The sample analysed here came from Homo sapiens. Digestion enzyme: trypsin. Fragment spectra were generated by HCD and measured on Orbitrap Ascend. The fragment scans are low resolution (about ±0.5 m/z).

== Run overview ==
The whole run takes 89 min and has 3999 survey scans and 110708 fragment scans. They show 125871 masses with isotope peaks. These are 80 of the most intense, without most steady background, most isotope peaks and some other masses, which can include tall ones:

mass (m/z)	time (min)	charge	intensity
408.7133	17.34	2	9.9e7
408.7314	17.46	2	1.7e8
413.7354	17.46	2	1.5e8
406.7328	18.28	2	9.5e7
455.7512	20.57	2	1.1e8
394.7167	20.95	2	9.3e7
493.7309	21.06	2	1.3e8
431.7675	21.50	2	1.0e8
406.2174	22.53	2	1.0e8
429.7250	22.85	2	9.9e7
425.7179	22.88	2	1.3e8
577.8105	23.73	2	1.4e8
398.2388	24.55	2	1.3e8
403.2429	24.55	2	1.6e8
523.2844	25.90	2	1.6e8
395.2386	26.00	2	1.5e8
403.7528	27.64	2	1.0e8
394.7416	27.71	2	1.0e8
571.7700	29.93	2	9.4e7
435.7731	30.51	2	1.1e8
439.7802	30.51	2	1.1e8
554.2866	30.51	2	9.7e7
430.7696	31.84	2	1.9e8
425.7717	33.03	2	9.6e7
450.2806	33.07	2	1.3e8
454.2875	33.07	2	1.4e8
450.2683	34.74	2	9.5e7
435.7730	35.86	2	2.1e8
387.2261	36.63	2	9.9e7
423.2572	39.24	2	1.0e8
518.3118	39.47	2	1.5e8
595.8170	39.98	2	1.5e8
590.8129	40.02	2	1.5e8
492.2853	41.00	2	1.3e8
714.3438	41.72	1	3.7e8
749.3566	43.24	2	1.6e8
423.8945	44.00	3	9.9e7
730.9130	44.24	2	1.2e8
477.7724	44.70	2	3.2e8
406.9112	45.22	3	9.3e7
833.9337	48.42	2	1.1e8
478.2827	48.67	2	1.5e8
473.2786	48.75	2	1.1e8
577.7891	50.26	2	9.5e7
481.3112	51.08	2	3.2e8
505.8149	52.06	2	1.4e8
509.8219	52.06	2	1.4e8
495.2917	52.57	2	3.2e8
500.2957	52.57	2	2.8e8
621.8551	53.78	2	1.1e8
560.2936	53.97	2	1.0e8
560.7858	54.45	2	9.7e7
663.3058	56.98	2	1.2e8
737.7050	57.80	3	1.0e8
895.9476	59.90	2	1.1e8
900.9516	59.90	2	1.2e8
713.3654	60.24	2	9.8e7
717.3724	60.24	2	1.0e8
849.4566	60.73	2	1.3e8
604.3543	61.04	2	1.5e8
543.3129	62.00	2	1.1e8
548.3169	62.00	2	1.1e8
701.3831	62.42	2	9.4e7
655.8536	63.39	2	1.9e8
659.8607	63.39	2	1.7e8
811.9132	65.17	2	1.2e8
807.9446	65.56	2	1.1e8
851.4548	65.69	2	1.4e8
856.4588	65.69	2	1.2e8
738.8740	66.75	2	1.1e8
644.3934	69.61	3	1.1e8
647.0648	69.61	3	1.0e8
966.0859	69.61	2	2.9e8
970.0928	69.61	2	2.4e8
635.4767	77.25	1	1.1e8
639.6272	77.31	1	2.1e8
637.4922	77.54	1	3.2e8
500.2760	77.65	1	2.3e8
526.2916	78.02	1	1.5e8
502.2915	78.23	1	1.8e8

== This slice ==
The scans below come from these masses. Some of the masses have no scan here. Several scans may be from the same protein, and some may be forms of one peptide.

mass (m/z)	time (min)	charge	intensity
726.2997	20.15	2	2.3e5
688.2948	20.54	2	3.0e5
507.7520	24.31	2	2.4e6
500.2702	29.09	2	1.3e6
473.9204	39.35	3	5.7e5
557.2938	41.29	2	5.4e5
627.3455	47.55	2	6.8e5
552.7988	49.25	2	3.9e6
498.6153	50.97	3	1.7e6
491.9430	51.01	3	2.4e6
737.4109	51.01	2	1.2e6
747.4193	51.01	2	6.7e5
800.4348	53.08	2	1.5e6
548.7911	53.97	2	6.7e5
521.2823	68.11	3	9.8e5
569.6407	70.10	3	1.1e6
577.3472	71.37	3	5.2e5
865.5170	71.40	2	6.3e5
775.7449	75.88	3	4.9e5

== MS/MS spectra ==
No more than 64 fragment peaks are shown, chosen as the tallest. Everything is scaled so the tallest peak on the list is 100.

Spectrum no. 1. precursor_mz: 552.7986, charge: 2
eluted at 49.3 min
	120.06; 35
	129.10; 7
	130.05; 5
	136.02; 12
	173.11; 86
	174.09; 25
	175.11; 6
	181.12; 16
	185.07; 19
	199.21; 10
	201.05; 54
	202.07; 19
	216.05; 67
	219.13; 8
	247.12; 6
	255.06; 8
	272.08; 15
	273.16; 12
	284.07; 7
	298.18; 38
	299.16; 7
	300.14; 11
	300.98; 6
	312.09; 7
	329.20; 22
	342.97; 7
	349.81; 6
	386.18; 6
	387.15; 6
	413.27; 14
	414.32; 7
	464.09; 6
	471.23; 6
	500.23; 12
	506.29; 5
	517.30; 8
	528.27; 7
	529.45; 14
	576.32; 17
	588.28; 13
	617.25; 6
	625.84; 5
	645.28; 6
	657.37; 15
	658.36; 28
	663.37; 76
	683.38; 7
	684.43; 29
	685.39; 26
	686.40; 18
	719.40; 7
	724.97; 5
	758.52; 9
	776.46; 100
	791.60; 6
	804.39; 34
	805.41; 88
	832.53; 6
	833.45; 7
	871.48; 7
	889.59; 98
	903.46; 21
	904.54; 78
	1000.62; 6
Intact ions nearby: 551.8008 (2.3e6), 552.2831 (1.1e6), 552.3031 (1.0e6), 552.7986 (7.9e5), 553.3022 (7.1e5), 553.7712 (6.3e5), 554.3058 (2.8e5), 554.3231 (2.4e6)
Peak identities: 185.07: y(1) +R[Label:13C(6)15N(4)], 300.14: y(2) +D, 413.27: y(3) +I, 576.32: y(4) +Y, 663.37: y(5) +S, 776.46: y(6) +L, 889.59: y(7) +L, 216.05: b(2) +SQ, 329.20: b(3) +L, 529.45: b(5) +LS, 805.41: b(7) +YI, 645.28: y(5)-H2O, 758.52: y(6)-H2O, 871.48: y(7)-H2O, 1000.62: y(8)-NH3, 199.21: b(2)-NH3, 312.09: b(3)-NH3, 903.46: b(8)-NH3, 136.02: immonium Y
Proposed peptide: SQLLSYIDR[Label:13C(6)15N(4)]
Confidence: 0.99
Also possible: none found

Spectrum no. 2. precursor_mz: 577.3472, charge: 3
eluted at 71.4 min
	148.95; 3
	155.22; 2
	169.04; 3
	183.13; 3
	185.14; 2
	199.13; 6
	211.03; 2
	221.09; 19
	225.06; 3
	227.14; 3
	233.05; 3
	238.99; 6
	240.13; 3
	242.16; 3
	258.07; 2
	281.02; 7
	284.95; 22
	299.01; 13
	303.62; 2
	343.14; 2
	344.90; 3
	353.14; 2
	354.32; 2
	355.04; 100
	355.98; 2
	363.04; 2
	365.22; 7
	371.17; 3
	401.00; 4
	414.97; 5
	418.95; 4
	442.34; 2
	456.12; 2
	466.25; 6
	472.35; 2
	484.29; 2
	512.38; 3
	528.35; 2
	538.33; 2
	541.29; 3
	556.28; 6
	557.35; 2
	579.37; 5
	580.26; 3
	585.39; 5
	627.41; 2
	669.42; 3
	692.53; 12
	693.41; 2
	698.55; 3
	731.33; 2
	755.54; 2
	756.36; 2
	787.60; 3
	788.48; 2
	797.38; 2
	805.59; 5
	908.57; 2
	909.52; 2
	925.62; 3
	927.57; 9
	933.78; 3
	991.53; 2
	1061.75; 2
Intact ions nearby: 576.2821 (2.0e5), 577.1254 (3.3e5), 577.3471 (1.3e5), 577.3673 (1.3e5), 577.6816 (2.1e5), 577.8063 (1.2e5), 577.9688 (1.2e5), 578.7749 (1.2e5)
Peak identities: 155.22: y(1) +K[Label:13C(6)15N(2)], 365.22: y(3) +PI, 183.13: y(3)++, 466.25: y(4) +T, 579.37: y(5) +I, 692.53: y(6) +I, 805.59: y(7) +I, 1061.75: y(9) +QQ, 299.01: b(3) +NAL, 556.28: b(5) +QE, 669.42: b(6) +L, 797.38: b(7) +Q, 787.60: y(7)-H2O, 169.04: b(2)-NH3, 557.35: b(5) iso1, 580.26: y(5) iso1, 693.41: y(6) iso1
Proposed peptide: NALQELQQIIITPIK[Label:13C(6)15N(2)]
Confidence: 0.99
Also possible: none found

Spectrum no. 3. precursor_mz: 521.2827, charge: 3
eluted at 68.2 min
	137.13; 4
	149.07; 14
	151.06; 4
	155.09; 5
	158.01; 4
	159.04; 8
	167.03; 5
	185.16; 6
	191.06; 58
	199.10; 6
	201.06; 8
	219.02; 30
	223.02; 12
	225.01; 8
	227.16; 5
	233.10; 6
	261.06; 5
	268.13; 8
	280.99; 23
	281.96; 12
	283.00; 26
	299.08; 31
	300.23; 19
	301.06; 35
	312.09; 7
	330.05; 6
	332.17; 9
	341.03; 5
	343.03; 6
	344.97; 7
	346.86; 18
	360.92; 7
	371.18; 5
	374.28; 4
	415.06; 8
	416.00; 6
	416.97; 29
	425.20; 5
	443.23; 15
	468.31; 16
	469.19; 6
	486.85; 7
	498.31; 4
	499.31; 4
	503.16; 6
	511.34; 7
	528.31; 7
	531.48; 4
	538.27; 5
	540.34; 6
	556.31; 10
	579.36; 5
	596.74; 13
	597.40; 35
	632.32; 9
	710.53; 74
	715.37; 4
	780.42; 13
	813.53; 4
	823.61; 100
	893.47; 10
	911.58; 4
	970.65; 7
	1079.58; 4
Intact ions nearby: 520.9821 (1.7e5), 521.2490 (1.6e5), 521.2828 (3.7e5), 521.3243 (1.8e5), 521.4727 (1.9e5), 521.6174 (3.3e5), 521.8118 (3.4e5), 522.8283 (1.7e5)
Peak identities: 185.16: y(1) +R[Label:13C(6)15N(4)], 443.23: y(3) +EE, 556.31: y(4) +L, 780.42: y(6) +SH, 893.47: y(7) +L, 1079.58: y(8) +W, 540.34: y(8)++, 596.74: y(9)++ +L, 632.32: y(10)++ +A, 299.08: b(3) +NAL, 425.20: y(3)-H2O, 538.27: y(4)-H2O, 159.04: immonium W
Proposed peptide: NALALWLSHLEER[Label:13C(6)15N(4)]
Confidence: 0.99
Also possible: none found

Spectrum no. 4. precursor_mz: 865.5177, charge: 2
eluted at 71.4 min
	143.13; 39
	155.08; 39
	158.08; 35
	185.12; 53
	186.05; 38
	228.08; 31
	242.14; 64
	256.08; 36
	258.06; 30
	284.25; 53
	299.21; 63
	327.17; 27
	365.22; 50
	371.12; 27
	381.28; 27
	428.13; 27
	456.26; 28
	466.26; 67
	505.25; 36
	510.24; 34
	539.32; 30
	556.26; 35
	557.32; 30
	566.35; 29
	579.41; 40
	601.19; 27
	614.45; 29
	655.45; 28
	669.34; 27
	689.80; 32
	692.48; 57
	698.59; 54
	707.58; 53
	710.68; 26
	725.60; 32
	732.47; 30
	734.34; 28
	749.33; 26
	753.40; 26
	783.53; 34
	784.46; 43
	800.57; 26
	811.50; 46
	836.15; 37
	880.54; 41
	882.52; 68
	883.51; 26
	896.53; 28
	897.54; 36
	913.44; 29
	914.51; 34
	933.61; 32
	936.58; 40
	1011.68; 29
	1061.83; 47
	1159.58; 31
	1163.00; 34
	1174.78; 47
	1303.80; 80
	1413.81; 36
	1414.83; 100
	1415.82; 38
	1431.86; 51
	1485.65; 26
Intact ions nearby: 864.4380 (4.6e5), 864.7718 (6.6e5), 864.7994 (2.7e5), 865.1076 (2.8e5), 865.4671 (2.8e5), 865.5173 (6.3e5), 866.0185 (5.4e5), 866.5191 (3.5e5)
Same neutral mass as scan 2, in a different charge state and at about the same time. Recurring here: scan 2's b(5), b(6), y(1), y(3), y(4), y(5), y(6) and y(9).
Peak identities: 155.08: y(1) +K[Label:13C(6)15N(2)], 365.22: y(3) +PI, 466.26: y(4) +T, 579.41: y(5) +I, 692.48: y(6) +I, 933.61: y(8) +QI, 1061.83: y(9) +Q, 1174.78: y(10) +L, 1303.80: y(11) +E, 1431.86: y(12) +Q, 299.21: b(3) +NAL, 556.26: b(5) +QE, 669.34: b(6) +L, 158.08: a(2)
Proposed peptide: NALQELQQIIITPIK[Label:13C(6)15N(2)]
Confidence: 0.99
Also possible: none found

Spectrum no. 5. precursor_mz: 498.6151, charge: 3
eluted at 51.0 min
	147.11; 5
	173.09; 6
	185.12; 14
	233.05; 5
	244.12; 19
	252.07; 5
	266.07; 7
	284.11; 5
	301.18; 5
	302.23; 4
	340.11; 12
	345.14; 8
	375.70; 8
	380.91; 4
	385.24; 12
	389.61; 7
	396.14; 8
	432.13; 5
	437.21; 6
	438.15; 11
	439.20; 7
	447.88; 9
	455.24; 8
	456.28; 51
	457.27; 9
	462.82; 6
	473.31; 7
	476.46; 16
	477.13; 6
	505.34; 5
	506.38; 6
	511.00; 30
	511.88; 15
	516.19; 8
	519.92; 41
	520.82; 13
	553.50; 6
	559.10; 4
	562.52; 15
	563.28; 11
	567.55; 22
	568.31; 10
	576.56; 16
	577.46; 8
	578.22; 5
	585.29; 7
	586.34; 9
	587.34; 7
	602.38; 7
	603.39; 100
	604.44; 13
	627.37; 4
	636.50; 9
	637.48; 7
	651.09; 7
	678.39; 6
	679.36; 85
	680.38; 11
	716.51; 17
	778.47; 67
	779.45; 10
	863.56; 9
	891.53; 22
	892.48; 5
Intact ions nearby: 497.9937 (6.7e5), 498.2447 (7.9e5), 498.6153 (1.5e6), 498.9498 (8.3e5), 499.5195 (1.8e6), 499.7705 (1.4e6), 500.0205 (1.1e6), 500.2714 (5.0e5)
Peak identities: 185.12: y(1) +R[Label:13C(6)15N(4)], 385.24: y(3) +TV, 456.28: y(4) +A, 603.39: y(5) +F, 716.51: y(6) +I, 679.36: b(6), 340.11: b(6)++, 778.47: b(7) +V, 891.53: b(8) +I, 519.92: b(9)++ +F, 586.34: y(5)-NH3, 511.00: b(9)-H2O++, 457.27: y(4) iso1, 604.44: y(5) iso1, 680.38: b(6) iso1, 779.45: b(7) iso1, 892.48: b(8) iso1
Proposed peptide: TQR[Label:13C(6)15N(4)]PADVIFATVR[Label:13C(6)15N(4)]
Confidence: 0.99
Also possible: none found

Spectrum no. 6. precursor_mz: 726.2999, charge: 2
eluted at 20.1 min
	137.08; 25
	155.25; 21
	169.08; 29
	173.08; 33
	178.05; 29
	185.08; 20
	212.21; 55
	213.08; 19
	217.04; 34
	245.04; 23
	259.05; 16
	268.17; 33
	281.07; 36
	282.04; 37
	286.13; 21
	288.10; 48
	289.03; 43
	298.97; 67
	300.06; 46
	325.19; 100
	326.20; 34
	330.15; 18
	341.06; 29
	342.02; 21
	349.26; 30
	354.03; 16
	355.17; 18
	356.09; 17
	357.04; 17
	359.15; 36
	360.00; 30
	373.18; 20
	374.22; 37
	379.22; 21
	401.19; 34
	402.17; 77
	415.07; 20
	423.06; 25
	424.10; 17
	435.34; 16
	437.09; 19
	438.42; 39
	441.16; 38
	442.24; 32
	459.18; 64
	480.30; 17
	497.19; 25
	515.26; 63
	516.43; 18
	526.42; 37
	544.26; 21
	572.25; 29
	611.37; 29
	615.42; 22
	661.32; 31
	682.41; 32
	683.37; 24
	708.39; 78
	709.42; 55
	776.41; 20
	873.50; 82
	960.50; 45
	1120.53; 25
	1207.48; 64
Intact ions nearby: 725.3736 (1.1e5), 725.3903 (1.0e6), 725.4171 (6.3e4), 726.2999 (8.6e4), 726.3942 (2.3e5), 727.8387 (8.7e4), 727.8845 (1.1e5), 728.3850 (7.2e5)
Peak identities: 185.08: y(1) +R[Label:13C(6)15N(4)], 661.32: y(5), 776.41: y(6) +D, 873.50: y(7) +P, 960.50: y(8) +S, 1120.53: y(9) +C[Carbamidomethyl], 1207.48: y(10) +S, 245.04: b(2) +IM, 217.04: a(2)
Proposed peptide: IMSC[Carbamidomethyl]SPDTQC[Carbamidomethyl]SR[Label:13C(6)15N(4)]
Confidence: 0.90
Also possible: none found

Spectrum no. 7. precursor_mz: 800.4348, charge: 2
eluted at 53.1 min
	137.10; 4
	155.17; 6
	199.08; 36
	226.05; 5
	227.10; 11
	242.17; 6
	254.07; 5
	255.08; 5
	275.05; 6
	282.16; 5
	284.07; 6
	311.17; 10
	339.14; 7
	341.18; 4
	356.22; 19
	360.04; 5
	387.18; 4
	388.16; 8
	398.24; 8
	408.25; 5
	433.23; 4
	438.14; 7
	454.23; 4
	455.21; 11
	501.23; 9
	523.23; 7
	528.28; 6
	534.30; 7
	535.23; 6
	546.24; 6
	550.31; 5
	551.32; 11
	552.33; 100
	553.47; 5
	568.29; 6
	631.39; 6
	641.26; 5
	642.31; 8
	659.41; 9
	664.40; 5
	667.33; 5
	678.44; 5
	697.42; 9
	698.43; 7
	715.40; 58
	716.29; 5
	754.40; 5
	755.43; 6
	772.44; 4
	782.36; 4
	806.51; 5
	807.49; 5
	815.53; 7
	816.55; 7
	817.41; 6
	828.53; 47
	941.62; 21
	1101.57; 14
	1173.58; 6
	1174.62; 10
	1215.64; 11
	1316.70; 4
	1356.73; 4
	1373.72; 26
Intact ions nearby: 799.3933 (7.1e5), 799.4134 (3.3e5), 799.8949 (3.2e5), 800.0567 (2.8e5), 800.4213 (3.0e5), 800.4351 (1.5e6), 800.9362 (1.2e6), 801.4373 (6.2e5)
Peak identities: 155.17: y(1) +K[Label:13C(6)15N(2)], 242.17: y(2) +S, 356.22: y(3) +N, 455.21: y(4) +V, 552.33: y(5) +P, 715.40: y(6) +Y, 828.53: y(7) +I, 941.62: y(8) +I, 1101.57: y(9) +C[Carbamidomethyl], 551.32: y(9)++, 1215.64: y(10) +N, 1316.70: y(11) +T, 1373.72: y(12) +G, 227.10: b(2) +LI, 284.07: b(3) +G, 659.41: b(6) +TNC[Carbamidomethyl], 772.44: b(7) +I, 137.10: y(1)-H2O, 339.14: y(3)-NH3, 534.30: y(5)-H2O, 697.42: y(6)-H2O, 1356.73: y(12)-NH3, 641.26: b(6)-H2O, 642.31: b(6)-NH3, 754.40: b(7)-H2O, 755.43: b(7)-NH3, 199.08: a(2), 631.39: a(6), 553.47: y(5) iso1, 716.29: y(6) iso1
Proposed peptide: LIGTNC[Carbamidomethyl]IIYPVNSK[Label:13C(6)15N(2)]
Confidence: 0.99
Also possible: none found

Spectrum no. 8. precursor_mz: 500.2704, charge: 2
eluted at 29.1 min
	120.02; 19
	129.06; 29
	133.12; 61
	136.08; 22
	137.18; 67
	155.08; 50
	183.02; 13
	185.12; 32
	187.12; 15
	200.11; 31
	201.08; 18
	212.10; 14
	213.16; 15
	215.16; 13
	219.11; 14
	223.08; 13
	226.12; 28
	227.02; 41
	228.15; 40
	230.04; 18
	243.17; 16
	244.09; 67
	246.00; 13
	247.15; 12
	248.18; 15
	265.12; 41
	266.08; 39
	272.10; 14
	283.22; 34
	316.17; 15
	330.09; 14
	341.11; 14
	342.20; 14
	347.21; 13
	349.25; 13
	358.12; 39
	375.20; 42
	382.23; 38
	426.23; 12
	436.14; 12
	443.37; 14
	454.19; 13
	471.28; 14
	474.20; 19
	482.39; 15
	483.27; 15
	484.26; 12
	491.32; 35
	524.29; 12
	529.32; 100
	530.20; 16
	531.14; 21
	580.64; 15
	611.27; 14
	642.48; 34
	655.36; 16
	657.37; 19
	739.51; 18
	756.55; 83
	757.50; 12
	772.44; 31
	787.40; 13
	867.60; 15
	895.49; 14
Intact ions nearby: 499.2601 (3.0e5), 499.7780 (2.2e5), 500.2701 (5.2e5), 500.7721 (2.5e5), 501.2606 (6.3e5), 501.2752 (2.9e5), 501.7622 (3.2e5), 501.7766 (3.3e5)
Peak identities: 155.08: y(1) +K[Label:13C(6)15N(2)], 283.22: y(2) +Q, 382.23: y(3) +V, 529.32: y(4) +F, 642.48: y(5) +I, 756.55: y(6) +N, 244.09: b(2) +DQ, 358.12: b(3) +N, 471.28: b(4) +I, 137.18: y(1)-H2O, 226.12: b(2)-H2O, 227.02: b(2)-NH3, 341.11: b(3)-NH3, 454.19: b(4)-NH3, 330.09: a(3), 265.12: y(4)++ or y(2)-H2O, 491.32: prec-H2O++, 120.02: immonium F, 530.20: y(4) iso1, 757.50: y(6) iso1
Proposed peptide: DQNIFVQK[Label:13C(6)15N(2)]
Confidence: 0.99
Also possible: none found

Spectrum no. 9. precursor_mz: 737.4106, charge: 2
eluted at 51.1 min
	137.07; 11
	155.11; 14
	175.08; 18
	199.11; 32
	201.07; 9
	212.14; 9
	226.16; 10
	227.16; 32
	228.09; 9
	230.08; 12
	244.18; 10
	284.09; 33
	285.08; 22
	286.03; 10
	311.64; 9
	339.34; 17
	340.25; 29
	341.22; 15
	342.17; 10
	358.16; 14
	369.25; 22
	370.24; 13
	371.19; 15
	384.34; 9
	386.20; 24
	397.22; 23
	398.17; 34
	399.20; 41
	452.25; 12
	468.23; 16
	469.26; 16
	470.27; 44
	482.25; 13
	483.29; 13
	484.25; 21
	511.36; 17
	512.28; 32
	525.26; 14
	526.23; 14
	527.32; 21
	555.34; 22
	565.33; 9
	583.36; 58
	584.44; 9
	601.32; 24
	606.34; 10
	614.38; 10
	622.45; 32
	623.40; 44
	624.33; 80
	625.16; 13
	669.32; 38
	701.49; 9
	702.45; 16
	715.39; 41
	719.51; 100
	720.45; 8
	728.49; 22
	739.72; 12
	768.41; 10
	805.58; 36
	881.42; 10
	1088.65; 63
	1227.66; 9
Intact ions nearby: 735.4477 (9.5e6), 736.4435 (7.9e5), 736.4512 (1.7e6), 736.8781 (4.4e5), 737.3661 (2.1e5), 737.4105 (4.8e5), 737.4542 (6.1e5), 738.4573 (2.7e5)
Peak identities: 175.08: y(1) +R, 805.58: y(7), 1088.65: y(10) +PAD, 230.08: b(2) +TQ, 386.20: b(3) +R, 669.32: b(6) +PAD, 768.41: b(7) +V, 881.42: b(8) +I, 1227.66: y(11)-NH3, 212.14: b(2)-H2O, 369.25: b(3)-NH3, 526.23: a(5), 358.16: a(3) or y(3)-NH3, 728.49: prec-H2O++
Proposed peptide: TQRPADVIFATVR
Confidence: 0.99
Also possible: none found

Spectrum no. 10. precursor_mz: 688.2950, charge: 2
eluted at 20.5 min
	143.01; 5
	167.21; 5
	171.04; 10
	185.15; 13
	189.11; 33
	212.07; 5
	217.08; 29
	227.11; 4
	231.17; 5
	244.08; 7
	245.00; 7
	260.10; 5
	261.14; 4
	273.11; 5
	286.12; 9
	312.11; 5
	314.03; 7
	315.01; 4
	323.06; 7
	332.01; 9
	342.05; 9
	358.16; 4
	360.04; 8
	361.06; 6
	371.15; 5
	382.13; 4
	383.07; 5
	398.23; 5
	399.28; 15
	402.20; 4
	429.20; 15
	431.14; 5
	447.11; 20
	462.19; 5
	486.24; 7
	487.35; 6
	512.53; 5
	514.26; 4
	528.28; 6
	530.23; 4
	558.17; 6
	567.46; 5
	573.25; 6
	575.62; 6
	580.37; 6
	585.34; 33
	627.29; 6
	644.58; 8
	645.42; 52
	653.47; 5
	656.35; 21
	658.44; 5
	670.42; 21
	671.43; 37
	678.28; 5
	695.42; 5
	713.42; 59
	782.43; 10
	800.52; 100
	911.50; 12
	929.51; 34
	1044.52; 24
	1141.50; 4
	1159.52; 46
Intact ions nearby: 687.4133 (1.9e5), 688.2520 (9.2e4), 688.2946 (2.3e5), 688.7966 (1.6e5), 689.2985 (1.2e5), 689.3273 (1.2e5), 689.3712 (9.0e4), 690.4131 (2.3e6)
Peak identities: 185.15: y(1) +R[Label:13C(6)15N(4)], 286.12: y(2) +T, 399.28: y(3) +L, 528.28: y(4) +E, 585.34: y(5) +G, 656.35: y(6) +A, 713.42: y(7) +G, 800.52: y(8) +S, 929.51: y(9) +E, 1044.52: y(10) +D, 1159.52: y(11) +D, 580.37: y(11)++, 217.08: b(2) +SE, 332.01: b(3) +D, 447.11: b(4) +D, 167.21: y(1)-H2O, 695.42: y(7)-H2O, 782.43: y(8)-H2O, 911.50: y(9)-H2O, 1141.50: y(11)-H2O, 314.03: b(3)-H2O, 429.20: b(4)-H2O, 558.17: b(5)-H2O, 189.11: a(2)
Proposed peptide: SEDDESGAGELTR[Label:13C(6)15N(4)]
Confidence: 0.99
Also possible: none found

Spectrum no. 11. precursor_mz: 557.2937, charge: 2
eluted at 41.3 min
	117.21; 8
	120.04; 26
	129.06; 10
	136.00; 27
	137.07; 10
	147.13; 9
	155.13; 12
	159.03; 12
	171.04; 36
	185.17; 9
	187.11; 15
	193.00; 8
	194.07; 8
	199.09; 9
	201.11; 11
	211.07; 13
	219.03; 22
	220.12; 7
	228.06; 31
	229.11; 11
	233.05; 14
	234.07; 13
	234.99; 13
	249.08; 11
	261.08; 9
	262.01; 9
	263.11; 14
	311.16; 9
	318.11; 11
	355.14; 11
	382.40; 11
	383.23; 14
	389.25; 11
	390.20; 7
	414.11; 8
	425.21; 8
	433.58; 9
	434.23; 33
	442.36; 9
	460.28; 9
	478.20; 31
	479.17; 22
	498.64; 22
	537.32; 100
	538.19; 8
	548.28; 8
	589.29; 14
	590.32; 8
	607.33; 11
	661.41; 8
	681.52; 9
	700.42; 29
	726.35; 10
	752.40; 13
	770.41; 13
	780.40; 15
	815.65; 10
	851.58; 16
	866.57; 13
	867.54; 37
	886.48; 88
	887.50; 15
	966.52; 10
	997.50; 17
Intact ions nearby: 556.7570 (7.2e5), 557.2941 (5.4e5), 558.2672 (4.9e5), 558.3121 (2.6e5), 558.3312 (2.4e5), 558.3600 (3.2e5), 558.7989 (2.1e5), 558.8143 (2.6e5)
Peak identities: 155.13: y(1) +K[Label:13C(6)15N(2)], 311.16: y(3) +GV, 537.32: y(5) +PE, 700.42: y(6) +Y, 886.48: y(7) +W, 228.06: b(2) +VQ, 414.11: b(3) +W, 997.50: y(8)-NH3, 211.07: b(2)-NH3, 548.28: prec-H2O++, 136.00: immonium Y, 159.03: immonium W, 538.19: y(5) iso1, 887.50: y(7) iso1
Proposed peptide: VQWYPEGVK[Label:13C(6)15N(2)]
Confidence: 0.99
Also possible: none found

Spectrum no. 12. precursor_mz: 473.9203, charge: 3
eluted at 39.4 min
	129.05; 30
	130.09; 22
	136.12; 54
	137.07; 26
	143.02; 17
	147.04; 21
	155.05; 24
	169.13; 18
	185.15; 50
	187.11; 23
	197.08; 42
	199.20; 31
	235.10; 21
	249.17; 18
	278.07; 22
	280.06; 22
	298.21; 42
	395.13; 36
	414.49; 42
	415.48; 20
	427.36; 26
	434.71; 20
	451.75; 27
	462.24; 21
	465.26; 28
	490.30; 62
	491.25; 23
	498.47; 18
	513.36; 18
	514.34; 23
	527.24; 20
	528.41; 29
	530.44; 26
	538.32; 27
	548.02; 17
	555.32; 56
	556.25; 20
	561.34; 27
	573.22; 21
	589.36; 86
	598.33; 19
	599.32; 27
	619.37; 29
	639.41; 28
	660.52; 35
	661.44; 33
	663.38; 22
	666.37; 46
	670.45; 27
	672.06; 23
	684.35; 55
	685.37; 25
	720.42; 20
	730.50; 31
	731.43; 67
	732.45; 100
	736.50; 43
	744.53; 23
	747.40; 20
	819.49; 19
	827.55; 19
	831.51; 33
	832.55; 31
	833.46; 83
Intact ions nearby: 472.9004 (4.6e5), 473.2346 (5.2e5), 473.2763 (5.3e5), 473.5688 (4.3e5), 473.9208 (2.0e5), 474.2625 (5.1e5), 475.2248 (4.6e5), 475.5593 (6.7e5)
Peak identities: 185.15: y(1) +R[Label:13C(6)15N(4)], 298.21: y(2) +I, 427.36: y(3) +E, 555.32: y(4) +Q, 684.35: y(5) +E, 831.51: y(6) +F, 530.44: y(8)++ +EV, 490.30: b(4), 589.36: b(5) +V, 736.50: b(6) +F, 538.32: y(4)-NH3, 491.25: b(4) iso1, 556.25: y(4) iso1, 685.37: y(5) iso1
Proposed peptide: R[Label:13C(6)15N(4)]PPEVFEQEIR[Label:13C(6)15N(4)]
Confidence: 0.99
Also possible: none found

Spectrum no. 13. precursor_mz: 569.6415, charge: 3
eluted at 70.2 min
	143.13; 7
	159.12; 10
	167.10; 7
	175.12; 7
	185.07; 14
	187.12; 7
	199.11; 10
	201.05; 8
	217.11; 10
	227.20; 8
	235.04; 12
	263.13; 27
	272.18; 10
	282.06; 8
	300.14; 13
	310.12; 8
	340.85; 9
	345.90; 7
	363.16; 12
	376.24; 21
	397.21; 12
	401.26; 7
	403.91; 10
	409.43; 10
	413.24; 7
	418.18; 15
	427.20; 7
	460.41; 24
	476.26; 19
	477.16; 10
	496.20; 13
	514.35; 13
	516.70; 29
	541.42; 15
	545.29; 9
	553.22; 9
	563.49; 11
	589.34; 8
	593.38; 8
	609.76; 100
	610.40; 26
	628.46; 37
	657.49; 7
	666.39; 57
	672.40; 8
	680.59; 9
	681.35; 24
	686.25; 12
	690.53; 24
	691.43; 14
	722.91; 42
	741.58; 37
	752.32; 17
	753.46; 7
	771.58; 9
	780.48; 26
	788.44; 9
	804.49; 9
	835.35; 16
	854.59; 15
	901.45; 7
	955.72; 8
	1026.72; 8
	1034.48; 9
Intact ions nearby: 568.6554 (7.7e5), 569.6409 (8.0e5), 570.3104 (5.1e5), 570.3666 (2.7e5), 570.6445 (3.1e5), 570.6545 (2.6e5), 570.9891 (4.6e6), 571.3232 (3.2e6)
Peak identities: 185.07: y(1) +R[Label:13C(6)15N(4)], 300.14: y(2) +D, 397.21: y(3) +P, 199.11: y(3)++, 563.49: y(4) +R[Label:13C(6)15N(4)], 403.91: y(6)++ +QD, 460.41: y(7)++ +I, 516.70: y(8)++ +L, 609.76: y(9)++ +W, 666.39: y(10)++ +L, 722.91: y(11)++ +L, 780.48: y(12)++ +D, 263.13: b(2) +FD, 376.24: b(3) +L, 788.44: b(6) +LWL, 167.10: y(1)-H2O, 545.29: y(4)-H2O, 235.04: a(2), 282.06: y(2)-H2O or y(4)++, 159.12: immonium W
Proposed peptide: FDLLWLIQDR[Label:13C(6)15N(4)]PDR[Label:13C(6)15N(4)]
Confidence: 0.99
Also possible: none found

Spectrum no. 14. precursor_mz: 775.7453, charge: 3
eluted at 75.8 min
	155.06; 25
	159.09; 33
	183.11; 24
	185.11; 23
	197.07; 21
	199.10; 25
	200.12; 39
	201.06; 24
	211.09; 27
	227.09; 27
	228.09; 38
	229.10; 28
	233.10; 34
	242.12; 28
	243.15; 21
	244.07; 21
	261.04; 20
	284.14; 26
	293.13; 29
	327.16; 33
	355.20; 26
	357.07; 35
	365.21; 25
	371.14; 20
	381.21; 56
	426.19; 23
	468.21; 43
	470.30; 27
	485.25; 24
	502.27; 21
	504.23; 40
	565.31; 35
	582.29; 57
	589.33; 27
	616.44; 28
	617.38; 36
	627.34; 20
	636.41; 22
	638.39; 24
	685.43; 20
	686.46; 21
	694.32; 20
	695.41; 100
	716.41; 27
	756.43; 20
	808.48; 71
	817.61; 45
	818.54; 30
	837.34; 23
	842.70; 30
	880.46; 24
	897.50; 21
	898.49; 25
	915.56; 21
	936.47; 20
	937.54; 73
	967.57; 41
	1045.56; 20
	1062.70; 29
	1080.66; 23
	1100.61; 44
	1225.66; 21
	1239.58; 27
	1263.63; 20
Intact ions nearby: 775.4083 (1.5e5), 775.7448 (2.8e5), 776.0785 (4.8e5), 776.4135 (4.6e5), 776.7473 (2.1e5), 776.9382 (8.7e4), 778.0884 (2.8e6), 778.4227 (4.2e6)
Peak identities: 155.06: y(1) +K[Label:13C(6)15N(2)], 284.14: y(2) +E, 381.21: y(3) +P, 468.21: y(4) +S, 582.29: y(5) +N, 695.41: y(6) +L, 808.48: y(7) +I, 937.54: y(8) +E, 1100.61: y(9) +Y, 1263.63: y(10) +Y, 355.20: b(4), 915.56: b(9), 1062.70: b(10) +F, 1225.66: b(11) +Y, 897.50: b(9)-H2O, 898.49: b(9)-NH3, 1045.56: b(10)-NH3, 565.31: b(6)-NH3 or y(5)-NH3
Proposed peptide: LGLALNFSVFYYEILNSPEK[Label:13C(6)15N(2)]
Confidence: 0.99
Also possible: none found

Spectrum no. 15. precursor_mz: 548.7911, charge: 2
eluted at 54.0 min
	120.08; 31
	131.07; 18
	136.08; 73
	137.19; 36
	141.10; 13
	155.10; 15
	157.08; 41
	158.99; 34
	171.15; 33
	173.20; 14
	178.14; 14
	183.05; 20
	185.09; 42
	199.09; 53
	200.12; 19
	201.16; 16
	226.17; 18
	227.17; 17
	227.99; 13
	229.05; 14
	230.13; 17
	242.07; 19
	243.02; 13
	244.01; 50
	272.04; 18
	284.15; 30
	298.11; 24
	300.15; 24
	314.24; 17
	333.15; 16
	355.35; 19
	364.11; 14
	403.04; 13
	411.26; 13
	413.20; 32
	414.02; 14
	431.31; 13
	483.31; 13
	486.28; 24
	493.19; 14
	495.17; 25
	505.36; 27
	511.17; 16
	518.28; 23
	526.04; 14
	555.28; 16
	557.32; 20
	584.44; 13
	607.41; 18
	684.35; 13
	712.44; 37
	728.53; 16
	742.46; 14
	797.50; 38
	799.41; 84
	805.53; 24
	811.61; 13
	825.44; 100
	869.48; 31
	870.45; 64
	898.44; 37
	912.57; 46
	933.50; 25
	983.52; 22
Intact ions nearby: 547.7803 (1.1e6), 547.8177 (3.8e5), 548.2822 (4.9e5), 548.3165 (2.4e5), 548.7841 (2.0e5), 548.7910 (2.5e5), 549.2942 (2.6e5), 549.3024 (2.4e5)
Peak identities: 155.10: y(1) +K[Label:13C(6)15N(2)], 284.15: y(2) +E, 413.20: y(3) +E, 712.44: y(5) +WI, 799.41: y(6) +S, 912.57: y(7) +L, 505.36: y(8)++ +P, 185.09: b(2) +SP, 298.11: b(3) +L, 684.35: b(6) +SWI, 157.08: a(2), 158.99: immonium W
Proposed peptide: SPLSWIEEK[Label:13C(6)15N(2)]
Confidence: 0.99
Also possible: none found

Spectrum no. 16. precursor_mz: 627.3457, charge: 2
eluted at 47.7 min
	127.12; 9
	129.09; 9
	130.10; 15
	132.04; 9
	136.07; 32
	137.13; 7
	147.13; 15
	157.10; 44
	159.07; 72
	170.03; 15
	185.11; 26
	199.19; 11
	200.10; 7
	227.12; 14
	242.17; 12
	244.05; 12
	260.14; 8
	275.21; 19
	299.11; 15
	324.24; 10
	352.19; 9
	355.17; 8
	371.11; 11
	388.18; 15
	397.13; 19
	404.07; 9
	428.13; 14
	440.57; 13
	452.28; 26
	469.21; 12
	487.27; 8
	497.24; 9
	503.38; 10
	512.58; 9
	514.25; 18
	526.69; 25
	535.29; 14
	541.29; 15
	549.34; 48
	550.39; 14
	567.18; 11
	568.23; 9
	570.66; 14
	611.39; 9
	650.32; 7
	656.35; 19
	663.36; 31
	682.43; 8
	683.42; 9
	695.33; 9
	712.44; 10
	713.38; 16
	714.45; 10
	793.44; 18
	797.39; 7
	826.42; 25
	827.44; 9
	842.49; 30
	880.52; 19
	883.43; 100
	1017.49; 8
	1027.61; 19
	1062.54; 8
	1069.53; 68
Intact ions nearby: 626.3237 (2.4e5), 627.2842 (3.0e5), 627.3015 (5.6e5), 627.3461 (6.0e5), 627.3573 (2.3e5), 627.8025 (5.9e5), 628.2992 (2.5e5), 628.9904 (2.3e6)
Peak identities: 185.11: y(1) +R[Label:13C(6)15N(4)], 242.17: y(2) +G, 428.13: y(4) +VS, 541.29: y(5) +L, 656.35: y(6) +D, 793.44: y(7) +H, 880.52: y(8) +S, 1027.61: y(9) +F, 514.25: y(9)++, 227.12: b(2) +LL, 713.38: b(6), 826.42: b(7) +L, 1069.53: b(10) +VSG, 695.33: b(6)-H2O, 199.19: a(2), 827.44: b(7) iso1
Proposed peptide: LLFSHDLVSGR[Label:13C(6)15N(4)]
Confidence: 0.99
Also possible: none found

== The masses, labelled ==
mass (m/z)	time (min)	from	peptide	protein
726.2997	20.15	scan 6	IMSC[Carbamidomethyl]SPDTQC[Carbamidomethyl]SR[Label:13C(6)15N(4)]	UBE2O
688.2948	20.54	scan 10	SEDDESGAGELTR[Label:13C(6)15N(4)]	MCM7
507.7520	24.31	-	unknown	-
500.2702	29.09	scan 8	DQNIFVQK[Label:13C(6)15N(2)]	BLVRA
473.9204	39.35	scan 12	R[Label:13C(6)15N(4)]PPEVFEQEIR[Label:13C(6)15N(4)]	UBE2O
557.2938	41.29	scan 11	VQWYPEGVK[Label:13C(6)15N(2)]	UBE2O
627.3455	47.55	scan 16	LLFSHDLVSGR[Label:13C(6)15N(4)]	UBE2O
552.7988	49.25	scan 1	SQLLSYIDR[Label:13C(6)15N(4)]	MCM7
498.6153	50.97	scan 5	TQR[Label:13C(6)15N(4)]PADVIFATVR[Label:13C(6)15N(4)]	MCM7
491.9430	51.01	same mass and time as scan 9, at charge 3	TQRPADVIFATVR	MCM7
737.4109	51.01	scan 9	TQRPADVIFATVR	MCM7
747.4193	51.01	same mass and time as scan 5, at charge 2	TQR[Label:13C(6)15N(4)]PADVIFATVR[Label:13C(6)15N(4)]	MCM7
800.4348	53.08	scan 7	LIGTNC[Carbamidomethyl]IIYPVNSK[Label:13C(6)15N(2)]	UBE2O
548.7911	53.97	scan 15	SPLSWIEEK[Label:13C(6)15N(2)]	BLVRA
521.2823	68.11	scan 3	NALALWLSHLEER[Label:13C(6)15N(4)]	SAMD4B
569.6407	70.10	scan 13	FDLLWLIQDR[Label:13C(6)15N(4)]PDR[Label:13C(6)15N(4)]	MCM7
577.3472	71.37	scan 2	NALQELQQIIITPIK[Label:13C(6)15N(2)]	SAMD4B
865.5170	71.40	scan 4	NALQELQQIIITPIK[Label:13C(6)15N(2)]	SAMD4B
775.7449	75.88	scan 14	LGLALNFSVFYYEILNSPEK[Label:13C(6)15N(2)]	YWHAB (or a close relative)

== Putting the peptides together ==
- Scans 1, 5, 9, 10 and 13: 4 peptides of DNA replication licensing factor MCM7 (MCM7, P33993). These scans cover residues 309-321, 388-396, 515-527 and 654-666 of its 719 residues.
- Scans 2, 3 and 4: 2 peptides of Protein Smaug homolog 2 (SAMD4B, Q5PRF9). These scans cover residues 141-153 and 378-392 of its 694 residues.
- Scans 6, 7, 11, 12 and 16: 5 peptides of (E3-independent) E2 ubiquitin-conjugating enzyme (UBE2O, Q9C0C9). These scans cover residues 59-69, 124-132, 177-190, 397-408 and 1118-1128 of its 1292 residues.
- Scans 8 and 15: 2 peptides of Biliverdin reductase A (BLVRA, P53004). These scans cover residues 211-219 and 254-261 of its 296 residues.